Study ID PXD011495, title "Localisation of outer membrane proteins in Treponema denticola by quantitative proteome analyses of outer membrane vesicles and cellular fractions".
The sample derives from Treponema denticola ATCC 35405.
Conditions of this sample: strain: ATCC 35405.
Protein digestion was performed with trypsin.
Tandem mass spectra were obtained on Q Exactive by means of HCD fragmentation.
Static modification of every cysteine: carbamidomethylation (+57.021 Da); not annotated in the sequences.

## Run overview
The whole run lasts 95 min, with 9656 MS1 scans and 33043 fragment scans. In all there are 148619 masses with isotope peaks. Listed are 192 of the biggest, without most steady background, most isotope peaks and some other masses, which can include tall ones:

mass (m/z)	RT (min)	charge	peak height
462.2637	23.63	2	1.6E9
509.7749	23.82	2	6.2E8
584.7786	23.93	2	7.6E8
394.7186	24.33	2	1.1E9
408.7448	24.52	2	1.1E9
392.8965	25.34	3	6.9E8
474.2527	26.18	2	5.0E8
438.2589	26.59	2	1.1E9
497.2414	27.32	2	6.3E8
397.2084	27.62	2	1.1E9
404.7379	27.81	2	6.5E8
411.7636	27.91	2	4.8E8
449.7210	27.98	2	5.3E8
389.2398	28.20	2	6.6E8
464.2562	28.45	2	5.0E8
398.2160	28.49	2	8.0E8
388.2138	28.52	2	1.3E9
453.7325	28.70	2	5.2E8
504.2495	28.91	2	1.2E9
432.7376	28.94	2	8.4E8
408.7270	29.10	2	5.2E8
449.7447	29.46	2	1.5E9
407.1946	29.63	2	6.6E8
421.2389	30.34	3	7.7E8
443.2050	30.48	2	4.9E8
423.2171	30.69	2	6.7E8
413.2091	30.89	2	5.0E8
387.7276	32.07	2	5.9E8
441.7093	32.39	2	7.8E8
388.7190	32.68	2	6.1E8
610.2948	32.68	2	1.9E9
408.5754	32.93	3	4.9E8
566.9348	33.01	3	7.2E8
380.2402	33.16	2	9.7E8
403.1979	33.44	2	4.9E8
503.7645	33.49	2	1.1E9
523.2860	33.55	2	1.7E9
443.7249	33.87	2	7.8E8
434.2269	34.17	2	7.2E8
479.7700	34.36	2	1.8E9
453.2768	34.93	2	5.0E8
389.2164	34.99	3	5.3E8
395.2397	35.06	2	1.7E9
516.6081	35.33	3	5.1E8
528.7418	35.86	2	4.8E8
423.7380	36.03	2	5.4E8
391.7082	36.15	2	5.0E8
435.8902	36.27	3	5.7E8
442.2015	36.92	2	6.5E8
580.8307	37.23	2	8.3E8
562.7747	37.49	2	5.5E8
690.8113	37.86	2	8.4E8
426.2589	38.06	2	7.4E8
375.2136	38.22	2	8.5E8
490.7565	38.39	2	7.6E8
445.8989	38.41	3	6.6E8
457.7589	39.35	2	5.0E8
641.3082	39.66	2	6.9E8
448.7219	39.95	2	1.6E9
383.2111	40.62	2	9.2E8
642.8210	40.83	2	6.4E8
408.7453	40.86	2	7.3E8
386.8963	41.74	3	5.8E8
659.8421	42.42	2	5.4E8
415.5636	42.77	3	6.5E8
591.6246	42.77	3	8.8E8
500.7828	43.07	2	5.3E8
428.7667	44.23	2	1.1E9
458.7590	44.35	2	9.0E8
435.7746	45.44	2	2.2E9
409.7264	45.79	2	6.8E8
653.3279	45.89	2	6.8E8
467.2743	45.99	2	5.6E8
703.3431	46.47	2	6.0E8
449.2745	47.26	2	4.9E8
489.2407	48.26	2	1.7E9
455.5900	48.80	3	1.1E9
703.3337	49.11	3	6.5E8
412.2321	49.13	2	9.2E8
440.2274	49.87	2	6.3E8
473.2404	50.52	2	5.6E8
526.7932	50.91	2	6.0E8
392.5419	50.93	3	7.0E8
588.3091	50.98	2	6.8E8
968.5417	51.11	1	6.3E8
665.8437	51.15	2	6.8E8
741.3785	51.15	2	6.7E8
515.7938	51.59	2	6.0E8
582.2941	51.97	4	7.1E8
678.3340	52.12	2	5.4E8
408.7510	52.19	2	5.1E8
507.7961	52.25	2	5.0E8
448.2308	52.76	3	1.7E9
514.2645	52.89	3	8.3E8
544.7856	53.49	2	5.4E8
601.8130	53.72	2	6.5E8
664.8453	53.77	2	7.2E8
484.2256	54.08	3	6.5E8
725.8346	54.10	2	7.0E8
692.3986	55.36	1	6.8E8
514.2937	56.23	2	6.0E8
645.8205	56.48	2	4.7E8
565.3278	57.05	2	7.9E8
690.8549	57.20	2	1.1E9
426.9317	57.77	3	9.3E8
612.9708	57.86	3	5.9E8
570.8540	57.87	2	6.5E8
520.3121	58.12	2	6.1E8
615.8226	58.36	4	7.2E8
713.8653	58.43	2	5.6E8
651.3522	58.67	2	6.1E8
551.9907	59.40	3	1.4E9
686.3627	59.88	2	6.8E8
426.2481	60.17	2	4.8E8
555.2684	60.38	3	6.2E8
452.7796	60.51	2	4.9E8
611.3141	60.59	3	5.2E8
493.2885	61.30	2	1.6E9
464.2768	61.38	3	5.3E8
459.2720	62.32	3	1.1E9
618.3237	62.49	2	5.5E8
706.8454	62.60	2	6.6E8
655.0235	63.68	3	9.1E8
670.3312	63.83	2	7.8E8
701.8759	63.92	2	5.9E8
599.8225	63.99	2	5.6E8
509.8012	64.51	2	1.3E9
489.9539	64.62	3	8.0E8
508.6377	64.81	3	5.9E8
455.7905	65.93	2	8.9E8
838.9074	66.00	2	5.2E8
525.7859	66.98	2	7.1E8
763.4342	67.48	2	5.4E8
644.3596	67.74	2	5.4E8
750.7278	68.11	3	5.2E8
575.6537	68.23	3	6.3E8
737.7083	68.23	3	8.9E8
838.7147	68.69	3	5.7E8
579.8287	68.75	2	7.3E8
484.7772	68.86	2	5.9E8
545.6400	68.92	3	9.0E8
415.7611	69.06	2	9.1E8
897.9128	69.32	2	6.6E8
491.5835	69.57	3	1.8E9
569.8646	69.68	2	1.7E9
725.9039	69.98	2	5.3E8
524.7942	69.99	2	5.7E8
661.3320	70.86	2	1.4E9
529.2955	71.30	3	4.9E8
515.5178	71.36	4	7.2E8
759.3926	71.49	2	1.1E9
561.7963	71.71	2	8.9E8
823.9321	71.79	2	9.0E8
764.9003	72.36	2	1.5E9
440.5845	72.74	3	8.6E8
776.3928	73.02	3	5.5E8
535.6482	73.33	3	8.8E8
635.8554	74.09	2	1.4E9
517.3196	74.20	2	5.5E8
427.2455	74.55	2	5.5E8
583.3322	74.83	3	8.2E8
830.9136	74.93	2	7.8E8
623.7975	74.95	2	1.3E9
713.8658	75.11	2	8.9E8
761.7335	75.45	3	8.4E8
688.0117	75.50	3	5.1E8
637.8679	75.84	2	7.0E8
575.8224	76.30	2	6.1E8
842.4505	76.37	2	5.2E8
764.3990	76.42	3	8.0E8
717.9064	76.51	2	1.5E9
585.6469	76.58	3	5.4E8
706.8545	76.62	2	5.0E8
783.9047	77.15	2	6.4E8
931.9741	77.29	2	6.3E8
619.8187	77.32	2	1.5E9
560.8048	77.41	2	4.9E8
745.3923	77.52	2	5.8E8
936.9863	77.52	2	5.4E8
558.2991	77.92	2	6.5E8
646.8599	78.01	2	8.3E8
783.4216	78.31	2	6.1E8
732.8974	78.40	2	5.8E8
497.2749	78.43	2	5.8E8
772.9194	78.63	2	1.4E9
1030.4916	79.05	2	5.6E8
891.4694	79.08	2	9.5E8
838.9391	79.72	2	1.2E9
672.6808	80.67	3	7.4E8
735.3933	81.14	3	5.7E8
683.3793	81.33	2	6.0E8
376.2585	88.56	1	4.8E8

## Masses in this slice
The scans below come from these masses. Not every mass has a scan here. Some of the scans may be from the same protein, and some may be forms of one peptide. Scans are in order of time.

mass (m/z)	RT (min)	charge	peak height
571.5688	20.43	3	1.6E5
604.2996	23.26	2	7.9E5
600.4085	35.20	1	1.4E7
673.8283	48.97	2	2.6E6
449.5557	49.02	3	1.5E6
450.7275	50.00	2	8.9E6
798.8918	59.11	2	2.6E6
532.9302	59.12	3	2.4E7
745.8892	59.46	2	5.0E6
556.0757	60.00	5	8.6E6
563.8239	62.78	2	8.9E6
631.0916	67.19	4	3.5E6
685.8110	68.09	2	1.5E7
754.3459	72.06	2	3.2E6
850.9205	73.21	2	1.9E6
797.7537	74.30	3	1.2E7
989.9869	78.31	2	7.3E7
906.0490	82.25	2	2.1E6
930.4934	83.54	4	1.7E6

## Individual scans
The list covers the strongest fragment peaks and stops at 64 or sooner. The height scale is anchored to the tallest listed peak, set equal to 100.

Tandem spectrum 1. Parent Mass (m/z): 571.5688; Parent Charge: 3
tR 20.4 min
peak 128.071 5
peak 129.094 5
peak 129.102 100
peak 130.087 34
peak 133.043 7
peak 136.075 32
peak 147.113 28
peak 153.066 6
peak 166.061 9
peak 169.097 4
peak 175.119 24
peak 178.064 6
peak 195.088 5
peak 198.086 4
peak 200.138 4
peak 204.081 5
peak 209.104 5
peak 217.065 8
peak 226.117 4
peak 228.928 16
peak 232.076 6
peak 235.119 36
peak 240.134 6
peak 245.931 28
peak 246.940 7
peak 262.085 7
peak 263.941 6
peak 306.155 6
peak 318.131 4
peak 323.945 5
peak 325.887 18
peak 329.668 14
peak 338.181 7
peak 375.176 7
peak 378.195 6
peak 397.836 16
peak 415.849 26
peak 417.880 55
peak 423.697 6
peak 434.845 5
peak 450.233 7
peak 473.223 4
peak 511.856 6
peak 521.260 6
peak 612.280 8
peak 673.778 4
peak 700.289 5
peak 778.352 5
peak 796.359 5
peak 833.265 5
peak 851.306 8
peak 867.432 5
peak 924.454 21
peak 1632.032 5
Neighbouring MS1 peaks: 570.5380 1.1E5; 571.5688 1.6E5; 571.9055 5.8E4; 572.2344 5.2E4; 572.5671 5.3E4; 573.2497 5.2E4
Possible peptides: no confident match

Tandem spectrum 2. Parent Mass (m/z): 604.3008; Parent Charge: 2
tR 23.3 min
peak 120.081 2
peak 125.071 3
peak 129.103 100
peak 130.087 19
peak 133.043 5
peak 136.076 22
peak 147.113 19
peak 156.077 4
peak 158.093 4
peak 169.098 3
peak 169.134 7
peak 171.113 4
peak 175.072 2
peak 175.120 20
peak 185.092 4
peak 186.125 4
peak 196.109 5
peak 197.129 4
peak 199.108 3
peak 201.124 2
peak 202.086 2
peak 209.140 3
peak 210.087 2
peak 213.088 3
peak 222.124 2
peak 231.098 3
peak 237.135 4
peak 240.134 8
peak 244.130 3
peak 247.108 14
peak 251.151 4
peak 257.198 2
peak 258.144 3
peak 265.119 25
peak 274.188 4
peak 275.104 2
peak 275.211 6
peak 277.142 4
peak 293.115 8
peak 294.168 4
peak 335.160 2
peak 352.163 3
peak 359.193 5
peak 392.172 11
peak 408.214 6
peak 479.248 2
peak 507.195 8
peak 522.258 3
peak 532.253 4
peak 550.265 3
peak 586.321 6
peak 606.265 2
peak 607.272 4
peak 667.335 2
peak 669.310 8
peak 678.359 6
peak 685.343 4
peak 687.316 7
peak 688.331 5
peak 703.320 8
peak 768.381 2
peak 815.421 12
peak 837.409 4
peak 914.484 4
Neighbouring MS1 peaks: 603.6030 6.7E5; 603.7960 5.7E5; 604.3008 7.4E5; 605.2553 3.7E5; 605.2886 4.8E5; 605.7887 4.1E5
Possible peptides:
1. EYVHRYPDK at M+1 (confident, 99%)
From: Glycosyl transferase, group 2 family protein (TDE_1419, Q73MT8)
Annotated peaks:
m/z 129.103: y1-H2O+
m/z 130.087: y1-NH3+
m/z 136.076: imm(Y)
m/z 147.113: y1+
m/z 244.130: y2-H2O+
m/z 275.104: b2-H2O+
m/z 293.115: b2+
m/z 359.193: y3+
m/z 408.214: y6++
m/z 522.258: y4+
m/z 532.253: internal RYPD
m/z 667.335: b5-H2O+
m/z 678.359: y5+
m/z 685.343: b5+
m/z 815.421: y6+
m/z 914.484: y7+

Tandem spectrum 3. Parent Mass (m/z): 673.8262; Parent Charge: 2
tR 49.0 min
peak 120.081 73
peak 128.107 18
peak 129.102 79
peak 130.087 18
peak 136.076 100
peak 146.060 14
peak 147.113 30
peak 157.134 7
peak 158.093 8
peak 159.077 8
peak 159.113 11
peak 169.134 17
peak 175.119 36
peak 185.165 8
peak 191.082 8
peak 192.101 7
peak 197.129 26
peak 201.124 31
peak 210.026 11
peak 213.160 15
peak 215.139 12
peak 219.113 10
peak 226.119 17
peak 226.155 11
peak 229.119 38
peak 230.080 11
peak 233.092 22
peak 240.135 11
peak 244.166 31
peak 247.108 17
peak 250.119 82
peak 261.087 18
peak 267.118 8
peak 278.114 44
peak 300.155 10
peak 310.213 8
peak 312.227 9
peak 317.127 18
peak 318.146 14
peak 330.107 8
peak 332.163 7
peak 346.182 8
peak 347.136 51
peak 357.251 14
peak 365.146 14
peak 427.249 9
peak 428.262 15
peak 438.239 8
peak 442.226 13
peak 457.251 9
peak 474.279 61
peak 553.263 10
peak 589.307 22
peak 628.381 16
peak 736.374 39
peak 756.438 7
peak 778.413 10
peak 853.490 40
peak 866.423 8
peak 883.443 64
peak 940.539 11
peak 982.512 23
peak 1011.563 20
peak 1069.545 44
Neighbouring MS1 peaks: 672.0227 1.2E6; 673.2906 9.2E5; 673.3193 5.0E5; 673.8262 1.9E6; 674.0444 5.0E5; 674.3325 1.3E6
Possible peptides:
1. NYSVFFDKNGR (confident, 99%)
From: Lipoprotein (TDE_0048, Q73RN7)
Annotated peaks:
m/z 120.081: imm(F)
m/z 136.076: imm(Y)
m/z 158.093: y1-NH3+
m/z 175.119: y1+
m/z 250.119: a2+
m/z 261.087: b2-NH3+
m/z 278.114: b2+
m/z 346.182: y3+
m/z 347.136: b3-H2O+
m/z 365.146: b3+
m/z 442.226: y7++
m/z 457.251: y4-NH3+
m/z 474.279: y4+
m/z 589.307: y5+
m/z 736.374: y6+
m/z 866.423: y7-NH3+
m/z 883.443: y7+
m/z 982.512: y8+
m/z 1069.545: y9+

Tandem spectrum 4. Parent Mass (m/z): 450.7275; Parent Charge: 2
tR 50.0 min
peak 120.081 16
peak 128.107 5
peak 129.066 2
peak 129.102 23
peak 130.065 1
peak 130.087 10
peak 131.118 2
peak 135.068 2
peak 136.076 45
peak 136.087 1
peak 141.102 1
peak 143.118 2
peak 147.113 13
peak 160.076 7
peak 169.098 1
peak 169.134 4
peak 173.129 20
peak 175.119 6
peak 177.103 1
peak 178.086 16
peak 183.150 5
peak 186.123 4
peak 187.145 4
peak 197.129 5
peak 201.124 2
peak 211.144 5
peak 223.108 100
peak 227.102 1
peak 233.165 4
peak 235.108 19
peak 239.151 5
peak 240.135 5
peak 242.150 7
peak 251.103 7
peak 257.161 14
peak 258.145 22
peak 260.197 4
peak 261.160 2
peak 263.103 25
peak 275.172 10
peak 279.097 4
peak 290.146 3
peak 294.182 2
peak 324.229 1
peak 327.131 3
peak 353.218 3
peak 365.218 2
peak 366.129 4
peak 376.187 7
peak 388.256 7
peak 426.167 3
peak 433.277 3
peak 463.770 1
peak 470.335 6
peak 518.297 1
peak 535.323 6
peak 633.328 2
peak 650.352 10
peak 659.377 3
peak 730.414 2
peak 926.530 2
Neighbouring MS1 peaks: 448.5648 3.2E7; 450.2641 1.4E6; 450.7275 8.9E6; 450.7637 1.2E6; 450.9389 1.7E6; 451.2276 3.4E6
Possible peptides:
1. SYDFLQK (confident, 99%)
From: Glycosyl transferase, group 2 family protein (TDE_1419, Q73MT8)
Annotated peaks:
m/z 120.081: imm(F)
m/z 129.102: y1-H2O+
m/z 130.087: y1-NH3+
m/z 136.076: imm(Y)
m/z 147.113: y1+
m/z 223.108: a2+
m/z 233.165: internal FL-CO
m/z 235.108: internal DF-CO
m/z 242.150: internal LQ
m/z 251.103: b2+
m/z 257.161: y2-H2O+
m/z 258.145: y2-NH3+
m/z 261.160: internal FL
m/z 263.103: internal DF
m/z 275.172: y2+
m/z 279.097: internal YD
m/z 366.129: b3+
m/z 376.187: internal DFL
m/z 388.256: y3+
m/z 426.167: internal YDF
m/z 518.297: y4-NH3+
m/z 535.323: y4+
m/z 633.328: y5-NH3+
m/z 650.352: y5+
Probably mixed in: ITIPPVAPETGKK [z=3] - y4+ 433.277, y6+ 659.377, y7+ 730.414, y9+ 926.530

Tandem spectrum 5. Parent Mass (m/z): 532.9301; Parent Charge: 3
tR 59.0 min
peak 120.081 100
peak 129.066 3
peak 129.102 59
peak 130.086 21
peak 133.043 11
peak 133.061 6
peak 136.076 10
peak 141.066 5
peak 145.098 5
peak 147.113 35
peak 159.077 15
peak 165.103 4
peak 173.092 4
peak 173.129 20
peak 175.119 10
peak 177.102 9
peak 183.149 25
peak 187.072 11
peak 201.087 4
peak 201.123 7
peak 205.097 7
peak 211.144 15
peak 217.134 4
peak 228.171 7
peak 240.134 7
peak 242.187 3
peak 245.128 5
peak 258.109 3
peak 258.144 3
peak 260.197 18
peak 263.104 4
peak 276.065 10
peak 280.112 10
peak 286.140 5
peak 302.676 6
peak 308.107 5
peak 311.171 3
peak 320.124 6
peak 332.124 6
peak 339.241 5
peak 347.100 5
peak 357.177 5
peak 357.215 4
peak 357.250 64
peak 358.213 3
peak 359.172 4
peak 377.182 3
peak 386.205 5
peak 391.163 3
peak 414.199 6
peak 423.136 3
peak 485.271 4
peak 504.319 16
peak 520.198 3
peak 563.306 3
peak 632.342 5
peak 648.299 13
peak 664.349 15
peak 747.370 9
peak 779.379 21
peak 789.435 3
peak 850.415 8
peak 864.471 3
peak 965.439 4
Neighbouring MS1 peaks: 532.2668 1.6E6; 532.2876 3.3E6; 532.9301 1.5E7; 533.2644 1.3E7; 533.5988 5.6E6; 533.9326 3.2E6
Possible peptides:
1. VKEAGFDADCFPLK (confident, 99%)
From: Lipoprotein (TDE_0048, Q73RN7)
Annotated peaks:
m/z 120.081: imm(F)
m/z 129.066: internal AG
m/z 129.102: y1-H2O+
m/z 130.086: y1-NH3+
m/z 133.043: imm(C(cam))
m/z 147.113: y1+
m/z 159.077: internal DA-CO
m/z 173.092: internal EA-CO
m/z 177.102: internal GF-CO
m/z 187.072: internal DA
m/z 201.087: internal EA
m/z 205.097: internal GF
m/z 211.144: b2-NH3+
m/z 217.134: internal FP-CO
m/z 228.171: b2+
m/z 240.134: internal KE-H2O
m/z 242.187: y2-H2O+
m/z 245.128: internal FP
m/z 258.109: internal EAG
m/z 258.144: internal KE
m/z 260.197: y2+
m/z 263.104: internal FD
m/z 276.065: internal DC
m/z 280.112: internal CF-CO
m/z 308.107: internal CF
m/z 320.124: internal GFD
m/z 339.241: y3-H2O+
m/z 347.100: internal ADC
m/z 357.215: b3+
m/z 357.250: y3+
m/z 358.213: internal FPL
m/z 386.205: internal KEAG
m/z 391.163: internal AGFD
m/z 423.136: internal DCF
m/z 485.271: b5+
m/z 504.319: y4+
m/z 632.342: b6+
m/z 664.349: y5+
m/z 747.370: b7+
m/z 779.379: y6+
m/z 850.415: y7+
m/z 965.439: y8+

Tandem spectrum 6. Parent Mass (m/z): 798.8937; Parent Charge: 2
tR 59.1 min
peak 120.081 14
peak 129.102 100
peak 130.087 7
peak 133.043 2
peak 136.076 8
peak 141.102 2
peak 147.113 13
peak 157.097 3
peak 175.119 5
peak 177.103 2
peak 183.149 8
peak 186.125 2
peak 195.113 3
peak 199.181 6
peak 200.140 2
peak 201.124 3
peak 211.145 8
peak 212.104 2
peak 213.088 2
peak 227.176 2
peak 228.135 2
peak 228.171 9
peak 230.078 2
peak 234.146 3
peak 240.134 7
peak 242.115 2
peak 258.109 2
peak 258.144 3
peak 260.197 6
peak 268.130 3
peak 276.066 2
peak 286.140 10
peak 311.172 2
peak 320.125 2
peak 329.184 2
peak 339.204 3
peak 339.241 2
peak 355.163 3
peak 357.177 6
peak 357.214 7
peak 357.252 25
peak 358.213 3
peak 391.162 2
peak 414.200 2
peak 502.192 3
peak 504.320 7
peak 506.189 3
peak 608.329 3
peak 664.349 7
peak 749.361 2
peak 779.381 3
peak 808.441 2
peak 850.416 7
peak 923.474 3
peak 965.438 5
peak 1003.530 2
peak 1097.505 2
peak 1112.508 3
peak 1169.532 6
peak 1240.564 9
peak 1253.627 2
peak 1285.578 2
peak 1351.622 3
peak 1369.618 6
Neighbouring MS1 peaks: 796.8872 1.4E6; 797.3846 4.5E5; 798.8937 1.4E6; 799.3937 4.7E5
Same neutral mass as scan 5, in a different charge state and at about the same time. The peaks in common include scan 5's y1+, y2+, y3+, y4+, y5+, y6+, y7+ and y8+.
Possible peptides:
1. VKEAGFDADCFPLK (confident, 99%)
From: Lipoprotein (TDE_0048, Q73RN7)
Annotated peaks:
m/z 120.081: imm(F)
m/z 129.102: y1-H2O+
m/z 130.087: y1-NH3+
m/z 133.043: imm(C(cam))
m/z 147.113: y1+
m/z 211.145: b2-NH3+
m/z 228.171: b2+
m/z 258.109: internal EAG
m/z 260.197: y2+
m/z 311.172: internal KEA-H2O
m/z 320.125: internal GFD
m/z 329.184: internal KEA
m/z 339.204: b3-H2O+
m/z 339.241: y3-H2O+
m/z 357.214: b3+
m/z 357.252: y3+
m/z 358.213: internal FPL
m/z 391.162: internal AGFD
m/z 504.320: y4+
m/z 664.349: y5+
m/z 749.361: y13++
m/z 779.381: y6+
m/z 850.416: y7+
m/z 965.438: y8+
m/z 1112.508: y9+
m/z 1169.532: y10+
m/z 1240.564: y11+
m/z 1351.622: y12-H2O+
m/z 1369.618: y12+

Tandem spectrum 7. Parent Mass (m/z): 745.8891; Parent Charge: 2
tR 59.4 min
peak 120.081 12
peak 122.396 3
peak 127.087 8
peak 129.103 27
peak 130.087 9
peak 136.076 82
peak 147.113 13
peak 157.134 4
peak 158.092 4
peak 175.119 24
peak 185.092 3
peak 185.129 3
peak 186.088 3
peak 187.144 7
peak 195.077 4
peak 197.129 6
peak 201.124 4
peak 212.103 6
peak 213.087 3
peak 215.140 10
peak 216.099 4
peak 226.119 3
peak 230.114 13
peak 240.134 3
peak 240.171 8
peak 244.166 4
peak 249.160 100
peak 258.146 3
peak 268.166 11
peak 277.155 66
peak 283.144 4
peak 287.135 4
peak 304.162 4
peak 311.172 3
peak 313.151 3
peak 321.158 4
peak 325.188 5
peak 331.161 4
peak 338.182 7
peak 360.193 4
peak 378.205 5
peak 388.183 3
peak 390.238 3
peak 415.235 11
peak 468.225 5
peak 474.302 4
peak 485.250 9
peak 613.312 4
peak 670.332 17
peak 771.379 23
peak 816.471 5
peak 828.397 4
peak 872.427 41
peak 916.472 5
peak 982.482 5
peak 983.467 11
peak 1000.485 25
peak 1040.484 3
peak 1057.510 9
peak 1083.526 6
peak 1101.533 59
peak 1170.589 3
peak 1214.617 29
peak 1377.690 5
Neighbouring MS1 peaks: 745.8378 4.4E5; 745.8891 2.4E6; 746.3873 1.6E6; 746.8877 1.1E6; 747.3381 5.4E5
Possible peptides:
1. IYITQTTGQFYR (confident, 99%)
From: Glycosyl transferase, group 2 family protein (TDE_1419, Q73MT8)
Annotated peaks:
m/z 120.081: imm(F)
m/z 136.076: imm(Y)
m/z 158.092: y1-NH3+
m/z 175.119: y1+
m/z 186.088: internal GQ
m/z 187.144: internal IT-CO
m/z 197.129: internal IT-H2O
m/z 212.103: internal TQ-H2O
m/z 215.140: internal IT
m/z 230.114: internal TQ
m/z 249.160: a2+
m/z 277.155: b2+
m/z 287.135: internal TGQ
m/z 313.151: internal TQT-H2O
m/z 321.158: y2-NH3+
m/z 331.161: internal TQT
m/z 338.182: y2+
m/z 360.193: internal YIT-H2O
m/z 378.205: internal YIT
m/z 388.183: internal QTTG
m/z 390.238: b3+
m/z 468.225: y3-NH3+
m/z 485.250: y3+
m/z 613.312: y4+
m/z 670.332: y5+
m/z 771.379: y6+
m/z 872.427: y7+
m/z 982.482: y8-H2O+
m/z 983.467: y8-NH3+
m/z 1000.485: y8+
m/z 1083.526: y9-H2O+
m/z 1101.533: y9+
m/z 1214.617: y10+
m/z 1377.690: y11+

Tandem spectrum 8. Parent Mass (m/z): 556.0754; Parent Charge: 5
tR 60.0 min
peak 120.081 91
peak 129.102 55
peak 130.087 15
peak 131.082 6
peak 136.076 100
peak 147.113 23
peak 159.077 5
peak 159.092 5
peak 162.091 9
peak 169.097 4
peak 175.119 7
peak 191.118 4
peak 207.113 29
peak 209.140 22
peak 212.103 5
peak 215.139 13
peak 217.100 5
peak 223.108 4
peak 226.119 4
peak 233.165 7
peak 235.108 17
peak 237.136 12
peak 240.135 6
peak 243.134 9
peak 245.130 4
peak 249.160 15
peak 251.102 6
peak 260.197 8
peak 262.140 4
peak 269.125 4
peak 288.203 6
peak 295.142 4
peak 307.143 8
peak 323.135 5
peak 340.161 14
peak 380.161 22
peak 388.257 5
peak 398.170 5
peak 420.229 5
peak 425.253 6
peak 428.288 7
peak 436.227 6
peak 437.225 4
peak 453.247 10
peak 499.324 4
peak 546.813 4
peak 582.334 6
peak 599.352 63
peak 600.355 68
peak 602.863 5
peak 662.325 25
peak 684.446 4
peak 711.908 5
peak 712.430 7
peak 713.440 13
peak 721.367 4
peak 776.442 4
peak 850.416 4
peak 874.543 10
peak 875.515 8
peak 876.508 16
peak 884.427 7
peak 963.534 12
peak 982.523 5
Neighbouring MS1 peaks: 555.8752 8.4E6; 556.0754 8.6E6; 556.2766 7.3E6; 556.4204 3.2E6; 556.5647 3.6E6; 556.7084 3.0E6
Possible peptides:
1. IYYHERSFDKYEFIYENAM(+15.99)IK at M+1 (possible, 40%)
From: Lipoprotein, putative (TDE_0309, Q73QY4), if the peptide is right
Annotated peaks:
m/z 120.081: imm(F)
m/z 129.102: y1-H2O+
m/z 130.087: y1-NH3+
m/z 136.076: imm(Y)
m/z 147.113: y1+
m/z 249.160: a2+
m/z 260.197: y2+
m/z 721.367: y6+
m/z 884.427: y7+

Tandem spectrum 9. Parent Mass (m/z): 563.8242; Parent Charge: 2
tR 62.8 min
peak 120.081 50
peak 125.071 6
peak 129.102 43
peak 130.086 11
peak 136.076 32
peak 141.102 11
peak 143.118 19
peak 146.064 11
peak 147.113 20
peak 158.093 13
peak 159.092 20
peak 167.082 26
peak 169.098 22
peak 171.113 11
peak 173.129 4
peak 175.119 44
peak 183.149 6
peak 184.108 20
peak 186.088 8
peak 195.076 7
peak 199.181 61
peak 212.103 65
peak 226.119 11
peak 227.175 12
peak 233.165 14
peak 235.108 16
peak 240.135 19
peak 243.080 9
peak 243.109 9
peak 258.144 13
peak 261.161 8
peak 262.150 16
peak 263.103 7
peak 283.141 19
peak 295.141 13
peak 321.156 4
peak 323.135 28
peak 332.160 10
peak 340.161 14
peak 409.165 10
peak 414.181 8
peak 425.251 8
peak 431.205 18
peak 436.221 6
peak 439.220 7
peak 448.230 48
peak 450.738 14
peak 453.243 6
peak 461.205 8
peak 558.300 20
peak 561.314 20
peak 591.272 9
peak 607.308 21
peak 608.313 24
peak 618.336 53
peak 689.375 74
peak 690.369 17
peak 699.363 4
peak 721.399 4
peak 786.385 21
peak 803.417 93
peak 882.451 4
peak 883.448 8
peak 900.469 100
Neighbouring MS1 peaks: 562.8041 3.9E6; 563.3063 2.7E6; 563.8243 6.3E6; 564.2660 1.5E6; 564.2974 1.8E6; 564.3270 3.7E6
Possible peptides:
1. ILPNAGIWSR (confident, 99%)
From: Glycosyl transferase, group 2 family protein (TDE_1419, Q73MT8)
Annotated peaks:
m/z 143.118: internal GI-CO
m/z 158.093: y1-NH3+
m/z 159.092: imm(W)
m/z 171.113: internal GI
m/z 175.119: y1+
m/z 184.108: internal PN-CO
m/z 186.088: internal NA
m/z 199.181: a2+
m/z 212.103: internal PN
m/z 227.175: b2+
m/z 243.109: internal NAG
m/z 262.150: y2+
m/z 283.141: internal PNA
m/z 340.161: internal PNAG
m/z 431.205: y3-NH3+
m/z 448.230: y3+
m/z 450.738: y8++
m/z 453.243: internal PNAGI
m/z 561.314: y4+
m/z 618.336: y5+
m/z 689.375: y6+
m/z 786.385: y7-NH3+
m/z 803.417: y7+
m/z 882.451: y8-H2O+
m/z 883.448: y8-NH3+
m/z 900.469: y8+

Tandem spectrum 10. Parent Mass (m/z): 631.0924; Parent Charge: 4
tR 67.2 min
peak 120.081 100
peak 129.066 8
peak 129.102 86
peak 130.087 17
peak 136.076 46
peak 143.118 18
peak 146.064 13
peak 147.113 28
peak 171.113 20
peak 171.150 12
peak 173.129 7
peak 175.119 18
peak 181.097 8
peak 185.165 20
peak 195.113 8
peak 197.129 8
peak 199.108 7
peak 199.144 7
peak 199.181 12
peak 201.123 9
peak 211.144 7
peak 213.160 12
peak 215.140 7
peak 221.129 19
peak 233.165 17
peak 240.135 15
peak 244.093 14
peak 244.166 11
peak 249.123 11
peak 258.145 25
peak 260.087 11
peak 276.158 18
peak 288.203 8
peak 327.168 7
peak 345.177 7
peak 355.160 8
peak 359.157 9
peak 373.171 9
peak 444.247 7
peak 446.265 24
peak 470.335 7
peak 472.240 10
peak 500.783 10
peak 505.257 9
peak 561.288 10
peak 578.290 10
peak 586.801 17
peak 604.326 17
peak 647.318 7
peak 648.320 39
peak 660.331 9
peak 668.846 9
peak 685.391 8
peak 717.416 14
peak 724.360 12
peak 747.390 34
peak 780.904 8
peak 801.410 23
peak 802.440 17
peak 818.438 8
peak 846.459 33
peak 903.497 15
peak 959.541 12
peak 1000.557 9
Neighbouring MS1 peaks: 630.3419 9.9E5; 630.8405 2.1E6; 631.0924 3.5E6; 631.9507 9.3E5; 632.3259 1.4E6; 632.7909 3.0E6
Possible peptides:
1. KTSENAGLKDQFQIIVVSDGIEK at M+2 (confident, 99%)
From: Lipoprotein (TDE_0048, Q73RN7)
Annotated peaks:
m/z 120.081: imm(F)
m/z 129.102: y1-H2O+
m/z 130.087: y1-NH3+
m/z 147.113: y1+
m/z 258.145: y2-H2O+
m/z 260.087: internal SDG
m/z 276.158: y2+
m/z 359.157: internal VSDG
m/z 373.171: internal SDGI
m/z 446.265: y4+
m/z 561.288: y5+
m/z 578.290: b11-NH3++
m/z 586.801: b11++
m/z 648.320: y6+
m/z 660.331: b12++
m/z 724.360: b13++
m/z 747.390: y7+
m/z 780.904: b14++
m/z 801.410: b8+
m/z 846.459: y8+
m/z 959.541: y9+

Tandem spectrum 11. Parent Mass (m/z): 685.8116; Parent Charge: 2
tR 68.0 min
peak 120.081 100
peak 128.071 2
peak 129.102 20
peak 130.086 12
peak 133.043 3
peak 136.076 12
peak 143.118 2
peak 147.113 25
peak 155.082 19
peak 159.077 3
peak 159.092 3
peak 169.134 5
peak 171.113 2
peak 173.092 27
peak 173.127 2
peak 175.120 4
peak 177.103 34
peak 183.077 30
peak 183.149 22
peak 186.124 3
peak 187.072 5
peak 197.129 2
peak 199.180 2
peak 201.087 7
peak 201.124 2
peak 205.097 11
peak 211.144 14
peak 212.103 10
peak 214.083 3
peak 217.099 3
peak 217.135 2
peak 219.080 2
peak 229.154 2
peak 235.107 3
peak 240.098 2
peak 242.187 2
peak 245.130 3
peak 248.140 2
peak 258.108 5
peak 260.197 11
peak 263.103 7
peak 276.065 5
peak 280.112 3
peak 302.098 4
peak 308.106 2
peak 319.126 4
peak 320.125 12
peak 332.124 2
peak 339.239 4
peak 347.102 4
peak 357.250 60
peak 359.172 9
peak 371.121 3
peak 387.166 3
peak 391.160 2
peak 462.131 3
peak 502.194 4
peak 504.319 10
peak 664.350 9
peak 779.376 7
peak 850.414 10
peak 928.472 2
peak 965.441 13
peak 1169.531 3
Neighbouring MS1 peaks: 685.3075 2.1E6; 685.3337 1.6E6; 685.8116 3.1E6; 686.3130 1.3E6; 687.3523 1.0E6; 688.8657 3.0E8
Possible peptides:
1. EAGFDADCFPLK at M+1 (confident, 99%)
From: Lipoprotein (TDE_0048, Q73RN7)
Annotated peaks:
m/z 120.081: imm(F)
m/z 129.102: y1-H2O+
m/z 130.086: y1-NH3+
m/z 133.043: imm(C(cam))
m/z 147.113: y1+
m/z 159.077: internal DA-CO
m/z 173.092: a2+
m/z 177.103: internal GF-CO
m/z 183.077: b2-H2O+
m/z 183.149: internal PL-CO
m/z 187.072: internal DA
m/z 201.087: b2+
m/z 205.097: internal GF
m/z 211.144: internal PL
m/z 217.135: internal FP-CO
m/z 235.107: internal FD-CO
m/z 240.098: b3-H2O+
m/z 242.187: y2-H2O+
m/z 245.130: internal FP
m/z 258.108: b3+
m/z 260.197: y2+
m/z 263.103: internal FD
m/z 276.065: internal DC
m/z 280.112: internal CF-CO
m/z 302.098: internal DAD
m/z 308.106: internal CF
m/z 320.125: internal GFD
m/z 339.239: y3-H2O+
m/z 347.102: internal ADC
m/z 357.250: y3+
m/z 387.166: b4-H2O+
m/z 391.160: internal AGFD
m/z 462.131: internal DADC
m/z 502.194: b5-H2O+
m/z 504.319: y4+
m/z 664.350: y5+
m/z 779.376: y6+
m/z 850.414: y7+
m/z 965.441: y8+
m/z 1169.531: y10+

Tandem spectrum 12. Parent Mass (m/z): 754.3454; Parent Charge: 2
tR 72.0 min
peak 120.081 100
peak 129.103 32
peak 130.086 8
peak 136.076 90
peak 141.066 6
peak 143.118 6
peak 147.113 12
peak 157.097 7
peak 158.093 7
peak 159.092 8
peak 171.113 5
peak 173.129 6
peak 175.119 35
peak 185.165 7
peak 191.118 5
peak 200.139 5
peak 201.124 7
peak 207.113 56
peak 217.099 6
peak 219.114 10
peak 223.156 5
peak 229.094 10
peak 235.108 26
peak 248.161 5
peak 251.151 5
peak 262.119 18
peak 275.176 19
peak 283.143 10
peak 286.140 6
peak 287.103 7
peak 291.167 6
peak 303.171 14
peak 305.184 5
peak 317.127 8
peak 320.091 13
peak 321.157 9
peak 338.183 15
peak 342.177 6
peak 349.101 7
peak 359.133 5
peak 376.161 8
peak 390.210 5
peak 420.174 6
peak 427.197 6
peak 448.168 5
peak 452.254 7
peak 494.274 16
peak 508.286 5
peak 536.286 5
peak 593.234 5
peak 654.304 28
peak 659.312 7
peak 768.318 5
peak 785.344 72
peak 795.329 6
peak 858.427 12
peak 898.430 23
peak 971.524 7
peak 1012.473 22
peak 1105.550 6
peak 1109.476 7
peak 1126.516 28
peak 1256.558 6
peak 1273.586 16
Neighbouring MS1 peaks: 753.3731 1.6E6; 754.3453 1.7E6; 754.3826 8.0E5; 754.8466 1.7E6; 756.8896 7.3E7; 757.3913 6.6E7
Possible peptides:
1. AYFNNIMCGVYR (confident, 99%)
From: Glycosyl transferase, group 2 family protein (TDE_1419, Q73MT8)
Annotated peaks:
m/z 120.081: imm(F)
m/z 129.103: internal GV-CO
m/z 136.076: imm(Y)
m/z 157.097: internal GV
m/z 158.093: y1-NH3+
m/z 175.119: y1+
m/z 207.113: a2+
m/z 217.099: b2-H2O+
m/z 229.094: internal NN
m/z 235.108: b2+
m/z 262.119: internal FN
m/z 317.127: internal CGV
m/z 321.157: y2-NH3+
m/z 338.183: y2+
m/z 342.177: internal NNI
m/z 349.101: internal MCG
m/z 376.161: internal FNN
m/z 448.168: internal MCGV
m/z 494.274: y4+
m/z 593.234: b5-NH3+
m/z 654.304: y5+
m/z 768.318: y6-NH3+
m/z 785.344: y6+
m/z 898.430: y7+
m/z 1012.473: y8+
m/z 1126.516: y9+
m/z 1256.558: y10-NH3+
m/z 1273.586: y10+

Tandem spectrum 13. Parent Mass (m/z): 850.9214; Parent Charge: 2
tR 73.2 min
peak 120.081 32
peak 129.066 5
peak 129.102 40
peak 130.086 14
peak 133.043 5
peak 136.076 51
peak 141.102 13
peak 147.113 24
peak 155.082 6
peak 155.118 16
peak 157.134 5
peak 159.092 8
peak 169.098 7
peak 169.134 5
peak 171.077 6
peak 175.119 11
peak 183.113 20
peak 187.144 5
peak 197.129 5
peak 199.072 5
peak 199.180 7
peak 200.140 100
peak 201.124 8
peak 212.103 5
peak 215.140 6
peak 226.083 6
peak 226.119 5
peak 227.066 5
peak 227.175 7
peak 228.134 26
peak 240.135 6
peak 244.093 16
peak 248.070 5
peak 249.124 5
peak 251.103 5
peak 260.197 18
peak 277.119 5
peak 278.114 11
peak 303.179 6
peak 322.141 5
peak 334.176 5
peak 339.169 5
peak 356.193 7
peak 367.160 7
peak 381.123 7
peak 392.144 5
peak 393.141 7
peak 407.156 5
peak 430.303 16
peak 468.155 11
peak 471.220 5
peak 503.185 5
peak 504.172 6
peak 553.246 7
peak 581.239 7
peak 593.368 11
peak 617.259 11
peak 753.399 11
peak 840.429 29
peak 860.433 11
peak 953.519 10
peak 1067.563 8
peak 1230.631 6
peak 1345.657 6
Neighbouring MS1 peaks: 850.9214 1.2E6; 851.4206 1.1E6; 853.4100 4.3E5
Possible peptides:
1. NIQDYNISCYGILK (confident, 99%)
From: Acetyltransferase, GNAT family (TDE_1100, Q73NQ2)
Annotated peaks:
m/z 129.102: y1-H2O+
m/z 130.086: y1-NH3+
m/z 133.043: imm(C(cam))
m/z 136.076: imm(Y)
m/z 147.113: y1+
m/z 183.113: internal IS-H2O
m/z 199.180: internal IL-CO
m/z 200.140: a2+
m/z 201.124: internal IS
m/z 227.175: internal IL
m/z 228.134: b2+
m/z 244.093: internal QD
m/z 248.070: internal SC
m/z 260.197: y2+
m/z 278.114: internal YN
m/z 334.176: internal YGI
m/z 339.169: b3-NH3+
m/z 356.193: b3+
m/z 381.123: internal CYG
m/z 393.141: internal DYN
m/z 407.156: internal QDY
m/z 430.303: y4+
m/z 468.155: internal SCYG
m/z 471.220: b4+
m/z 593.368: y5+
m/z 617.259: b5-NH3+
m/z 753.399: y6+
m/z 840.429: y7+
m/z 953.519: y8+
m/z 1067.563: y9+
m/z 1230.631: y10+
m/z 1345.657: y11+

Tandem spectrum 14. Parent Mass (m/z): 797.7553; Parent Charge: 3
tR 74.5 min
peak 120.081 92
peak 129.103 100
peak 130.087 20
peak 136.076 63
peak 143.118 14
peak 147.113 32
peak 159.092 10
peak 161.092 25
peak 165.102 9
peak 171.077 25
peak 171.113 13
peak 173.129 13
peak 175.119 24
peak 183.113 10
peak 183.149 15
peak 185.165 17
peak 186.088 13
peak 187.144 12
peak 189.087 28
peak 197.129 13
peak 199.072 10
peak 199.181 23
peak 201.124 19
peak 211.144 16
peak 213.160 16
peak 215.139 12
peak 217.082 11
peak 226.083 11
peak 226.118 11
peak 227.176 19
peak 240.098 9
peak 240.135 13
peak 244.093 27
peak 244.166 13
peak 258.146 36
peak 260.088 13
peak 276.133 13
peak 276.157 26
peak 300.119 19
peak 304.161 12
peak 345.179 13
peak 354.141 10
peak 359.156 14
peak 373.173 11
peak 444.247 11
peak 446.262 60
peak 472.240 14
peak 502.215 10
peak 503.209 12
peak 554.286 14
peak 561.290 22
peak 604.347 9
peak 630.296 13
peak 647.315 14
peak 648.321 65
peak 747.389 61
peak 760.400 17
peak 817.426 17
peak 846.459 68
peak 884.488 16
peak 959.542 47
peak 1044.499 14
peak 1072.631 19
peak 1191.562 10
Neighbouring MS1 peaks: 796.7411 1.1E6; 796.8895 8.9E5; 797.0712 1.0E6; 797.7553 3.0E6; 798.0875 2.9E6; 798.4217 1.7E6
Possible peptides:
1. TSENAGLKDQFQIIVVSDGIEK (confident, 99%)
From: Lipoprotein (TDE_0048, Q73RN7)
Annotated peaks:
m/z 120.081: imm(F)
m/z 129.103: y1-H2O+
m/z 130.087: y1-NH3+
m/z 143.118: internal GL-CO
m/z 147.113: y1+
m/z 161.092: a2+
m/z 171.077: b2-H2O+
m/z 171.113: internal GL
m/z 185.165: internal IV-CO
m/z 186.088: internal NA
m/z 189.087: b2+
m/z 199.072: internal SE-H2O
m/z 199.181: internal II-CO
m/z 213.160: internal IV
m/z 217.082: internal SE
m/z 226.083: internal EN-H2O
m/z 227.176: internal II
m/z 244.093: internal EN
m/z 258.146: y2-H2O+
m/z 260.088: internal SDG
m/z 276.133: internal QF
m/z 276.157: y2+
m/z 300.119: b3-H2O+
m/z 359.156: internal VSDG
m/z 373.173: internal SDGI
m/z 446.262: y4+
m/z 503.209: b5+
m/z 561.290: y5+
m/z 648.321: y6+
m/z 747.389: y7+
m/z 846.459: y8+
m/z 959.542: y9+
m/z 1044.499: b10+
m/z 1072.631: y10+
m/z 1191.562: b11+

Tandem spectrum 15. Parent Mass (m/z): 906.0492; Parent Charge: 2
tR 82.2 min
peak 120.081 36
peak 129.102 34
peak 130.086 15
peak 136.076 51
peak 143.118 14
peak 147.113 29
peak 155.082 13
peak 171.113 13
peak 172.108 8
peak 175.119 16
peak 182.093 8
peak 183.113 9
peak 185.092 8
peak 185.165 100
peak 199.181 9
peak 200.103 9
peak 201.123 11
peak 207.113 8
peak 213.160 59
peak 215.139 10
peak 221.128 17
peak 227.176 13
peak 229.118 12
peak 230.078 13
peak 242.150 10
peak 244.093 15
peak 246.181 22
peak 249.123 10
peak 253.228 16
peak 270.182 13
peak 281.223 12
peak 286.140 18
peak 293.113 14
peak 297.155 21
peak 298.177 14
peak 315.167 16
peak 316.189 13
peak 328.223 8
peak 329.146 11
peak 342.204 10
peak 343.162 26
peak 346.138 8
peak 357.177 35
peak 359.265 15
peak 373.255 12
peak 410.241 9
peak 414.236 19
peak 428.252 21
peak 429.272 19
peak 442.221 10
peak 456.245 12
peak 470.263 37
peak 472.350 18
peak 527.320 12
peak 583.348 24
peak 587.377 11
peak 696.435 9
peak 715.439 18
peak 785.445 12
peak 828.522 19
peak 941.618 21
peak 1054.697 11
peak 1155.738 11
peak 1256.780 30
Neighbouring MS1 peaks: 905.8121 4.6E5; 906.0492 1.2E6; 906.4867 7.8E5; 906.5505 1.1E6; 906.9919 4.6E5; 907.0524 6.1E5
Possible peptides:
1. VLGDGITTILIQDIIVK (confident, 99%)
From: Acetyltransferase, GNAT family (TDE_1100, Q73NQ2)
Annotated peaks:
m/z 129.102: y1-H2O+
m/z 130.086: y1-NH3+
m/z 147.113: y1+
m/z 185.165: a2+
m/z 213.160: b2+
m/z 230.078: internal GDG
m/z 246.181: y2+
m/z 270.182: b3+
m/z 286.140: internal LGD
m/z 298.177: internal ITT-H2O
m/z 316.189: internal ITT
m/z 328.223: internal TIL
m/z 342.204: internal DII
m/z 343.162: internal LGDG
m/z 357.177: internal IQD
m/z 359.265: y3+
m/z 429.272: internal ITTI
m/z 470.263: internal LIQD
m/z 472.350: y4+
m/z 587.377: y5+
m/z 715.439: y6+
m/z 828.522: y7+
m/z 1054.697: y9+
m/z 1155.738: y10+
m/z 1256.780: y11+

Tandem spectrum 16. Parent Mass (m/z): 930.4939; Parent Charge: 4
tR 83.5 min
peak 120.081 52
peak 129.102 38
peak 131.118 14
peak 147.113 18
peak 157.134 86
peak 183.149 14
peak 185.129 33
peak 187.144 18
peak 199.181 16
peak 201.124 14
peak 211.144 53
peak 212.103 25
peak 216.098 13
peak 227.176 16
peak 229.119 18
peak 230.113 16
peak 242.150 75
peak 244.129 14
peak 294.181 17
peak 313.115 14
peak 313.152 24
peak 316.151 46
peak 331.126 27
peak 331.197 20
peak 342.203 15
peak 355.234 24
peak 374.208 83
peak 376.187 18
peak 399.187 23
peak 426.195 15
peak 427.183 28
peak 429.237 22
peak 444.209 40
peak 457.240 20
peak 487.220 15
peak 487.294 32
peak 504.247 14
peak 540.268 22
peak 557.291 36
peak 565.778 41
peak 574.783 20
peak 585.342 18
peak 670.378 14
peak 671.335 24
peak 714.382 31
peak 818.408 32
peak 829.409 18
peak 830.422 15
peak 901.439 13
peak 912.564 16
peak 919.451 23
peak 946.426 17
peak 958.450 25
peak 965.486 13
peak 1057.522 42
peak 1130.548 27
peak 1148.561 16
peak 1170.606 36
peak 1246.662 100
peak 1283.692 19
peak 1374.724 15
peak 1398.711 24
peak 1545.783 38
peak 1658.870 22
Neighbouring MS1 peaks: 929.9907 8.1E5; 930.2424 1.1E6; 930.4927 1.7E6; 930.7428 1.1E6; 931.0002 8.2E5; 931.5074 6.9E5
Possible peptides:
1. AIDKNEFTQTIIQSDIIQLFDIIVEDEKYFK at M+2 (confident, 98%)
From: Glycosyl transferase, group 2 family protein (TDE_1419, Q73MT8)
Annotated peaks:
m/z 120.081: imm(F)
m/z 129.102: y1-H2O+
m/z 147.113: y1+
m/z 157.134: a2+
m/z 185.129: b2+
m/z 199.181: internal II-CO
m/z 201.124: internal ID-CO
m/z 212.103: internal TQ-H2O
m/z 216.098: internal QS
m/z 227.176: internal II
m/z 229.119: internal ID
m/z 230.113: internal TQ
m/z 242.150: internal IQ
m/z 244.129: internal DK
m/z 294.181: y2+
m/z 313.115: internal QSD-H2O
m/z 316.151: internal SDI
m/z 331.126: internal QSD
m/z 342.203: internal DII
m/z 355.234: internal IIQ
m/z 376.187: internal LFD
m/z 429.237: internal SDII
m/z 444.209: internal IQSD
m/z 457.240: y3+
m/z 504.247: internal QLFD
m/z 565.778: b10-H2O++
m/z 574.783: b10++
m/z 585.342: y4+
m/z 671.335: b6+
m/z 714.382: y5+
m/z 818.408: b7+
m/z 829.409: y6+
m/z 901.439: b8-H2O+
m/z 919.451: b8+
m/z 958.450: y7+
m/z 1057.522: y8+
m/z 1130.548: b10-H2O+
m/z 1148.561: b10+
m/z 1170.606: y9+
m/z 1283.692: y10+
m/z 1374.724: b12+
m/z 1398.711: y11+
m/z 1545.783: y12+
m/z 1658.870: y13+

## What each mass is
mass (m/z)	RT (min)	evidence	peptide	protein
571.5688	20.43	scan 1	unknown	-
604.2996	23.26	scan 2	EYVHRYPDK at M+1	Glycosyl transferase, group 2 family protein (Q73MT8)
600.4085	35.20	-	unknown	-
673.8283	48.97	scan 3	NYSVFFDKNGR	Lipoprotein (Q73RN7)
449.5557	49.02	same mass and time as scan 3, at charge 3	NYSVFFDKNGR	Lipoprotein (Q73RN7)
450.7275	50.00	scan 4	SYDFLQK	Glycosyl transferase, group 2 family protein (Q73MT8)
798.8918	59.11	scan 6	VKEAGFDADCFPLK	Lipoprotein (Q73RN7)
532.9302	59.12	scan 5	VKEAGFDADCFPLK	Lipoprotein (Q73RN7)
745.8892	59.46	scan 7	IYITQTTGQFYR	Glycosyl transferase, group 2 family protein (Q73MT8)
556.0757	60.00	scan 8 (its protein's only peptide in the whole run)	IYYHERSFDKYEFIYENAM(+15.99)IK at M+1 (only a guess)	Lipoprotein, putative (Q73QY4), if the peptide is right (rests on one peptide)
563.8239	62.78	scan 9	ILPNAGIWSR	Glycosyl transferase, group 2 family protein (Q73MT8)
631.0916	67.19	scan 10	KTSENAGLKDQFQIIVVSDGIEK at M+2	Lipoprotein (Q73RN7)
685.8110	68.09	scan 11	EAGFDADCFPLK at M+1	Lipoprotein (Q73RN7)
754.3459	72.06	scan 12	AYFNNIMCGVYR	Glycosyl transferase, group 2 family protein (Q73MT8)
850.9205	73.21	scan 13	NIQDYNISCYGILK	Acetyltransferase, GNAT family (Q73NQ2)
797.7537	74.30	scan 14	TSENAGLKDQFQIIVVSDGIEK	Lipoprotein (Q73RN7)
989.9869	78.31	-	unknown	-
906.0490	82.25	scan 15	VLGDGITTILIQDIIVK	Acetyltransferase, GNAT family (Q73NQ2)
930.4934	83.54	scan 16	AIDKNEFTQTIIQSDIIQLFDIIVEDEKYFK at M+2	Glycosyl transferase, group 2 family protein (Q73MT8)

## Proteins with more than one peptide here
- Scans 2, 4, 7, 9, 12 and 16: 6 peptides of Glycosyl transferase, group 2 family protein (TDE_1419, Q73MT8). These scans cover residues 54-62, 108-114, 157-168, 208-229 and 276-306 of its 345 residues.
- Scans 3, 5, 6, 10, 11 and 14: 5 peptides of Lipoprotein (TDE_0048, Q73RN7). These scans cover residues 72-94, 100-113 and 129-139 of its 211 residues.
- Scans 13 and 15: 2 peptides of Acetyltransferase, GNAT family (TDE_1100, Q73NQ2). These scans cover residues 58-74 and 121-134 of its 134 residues.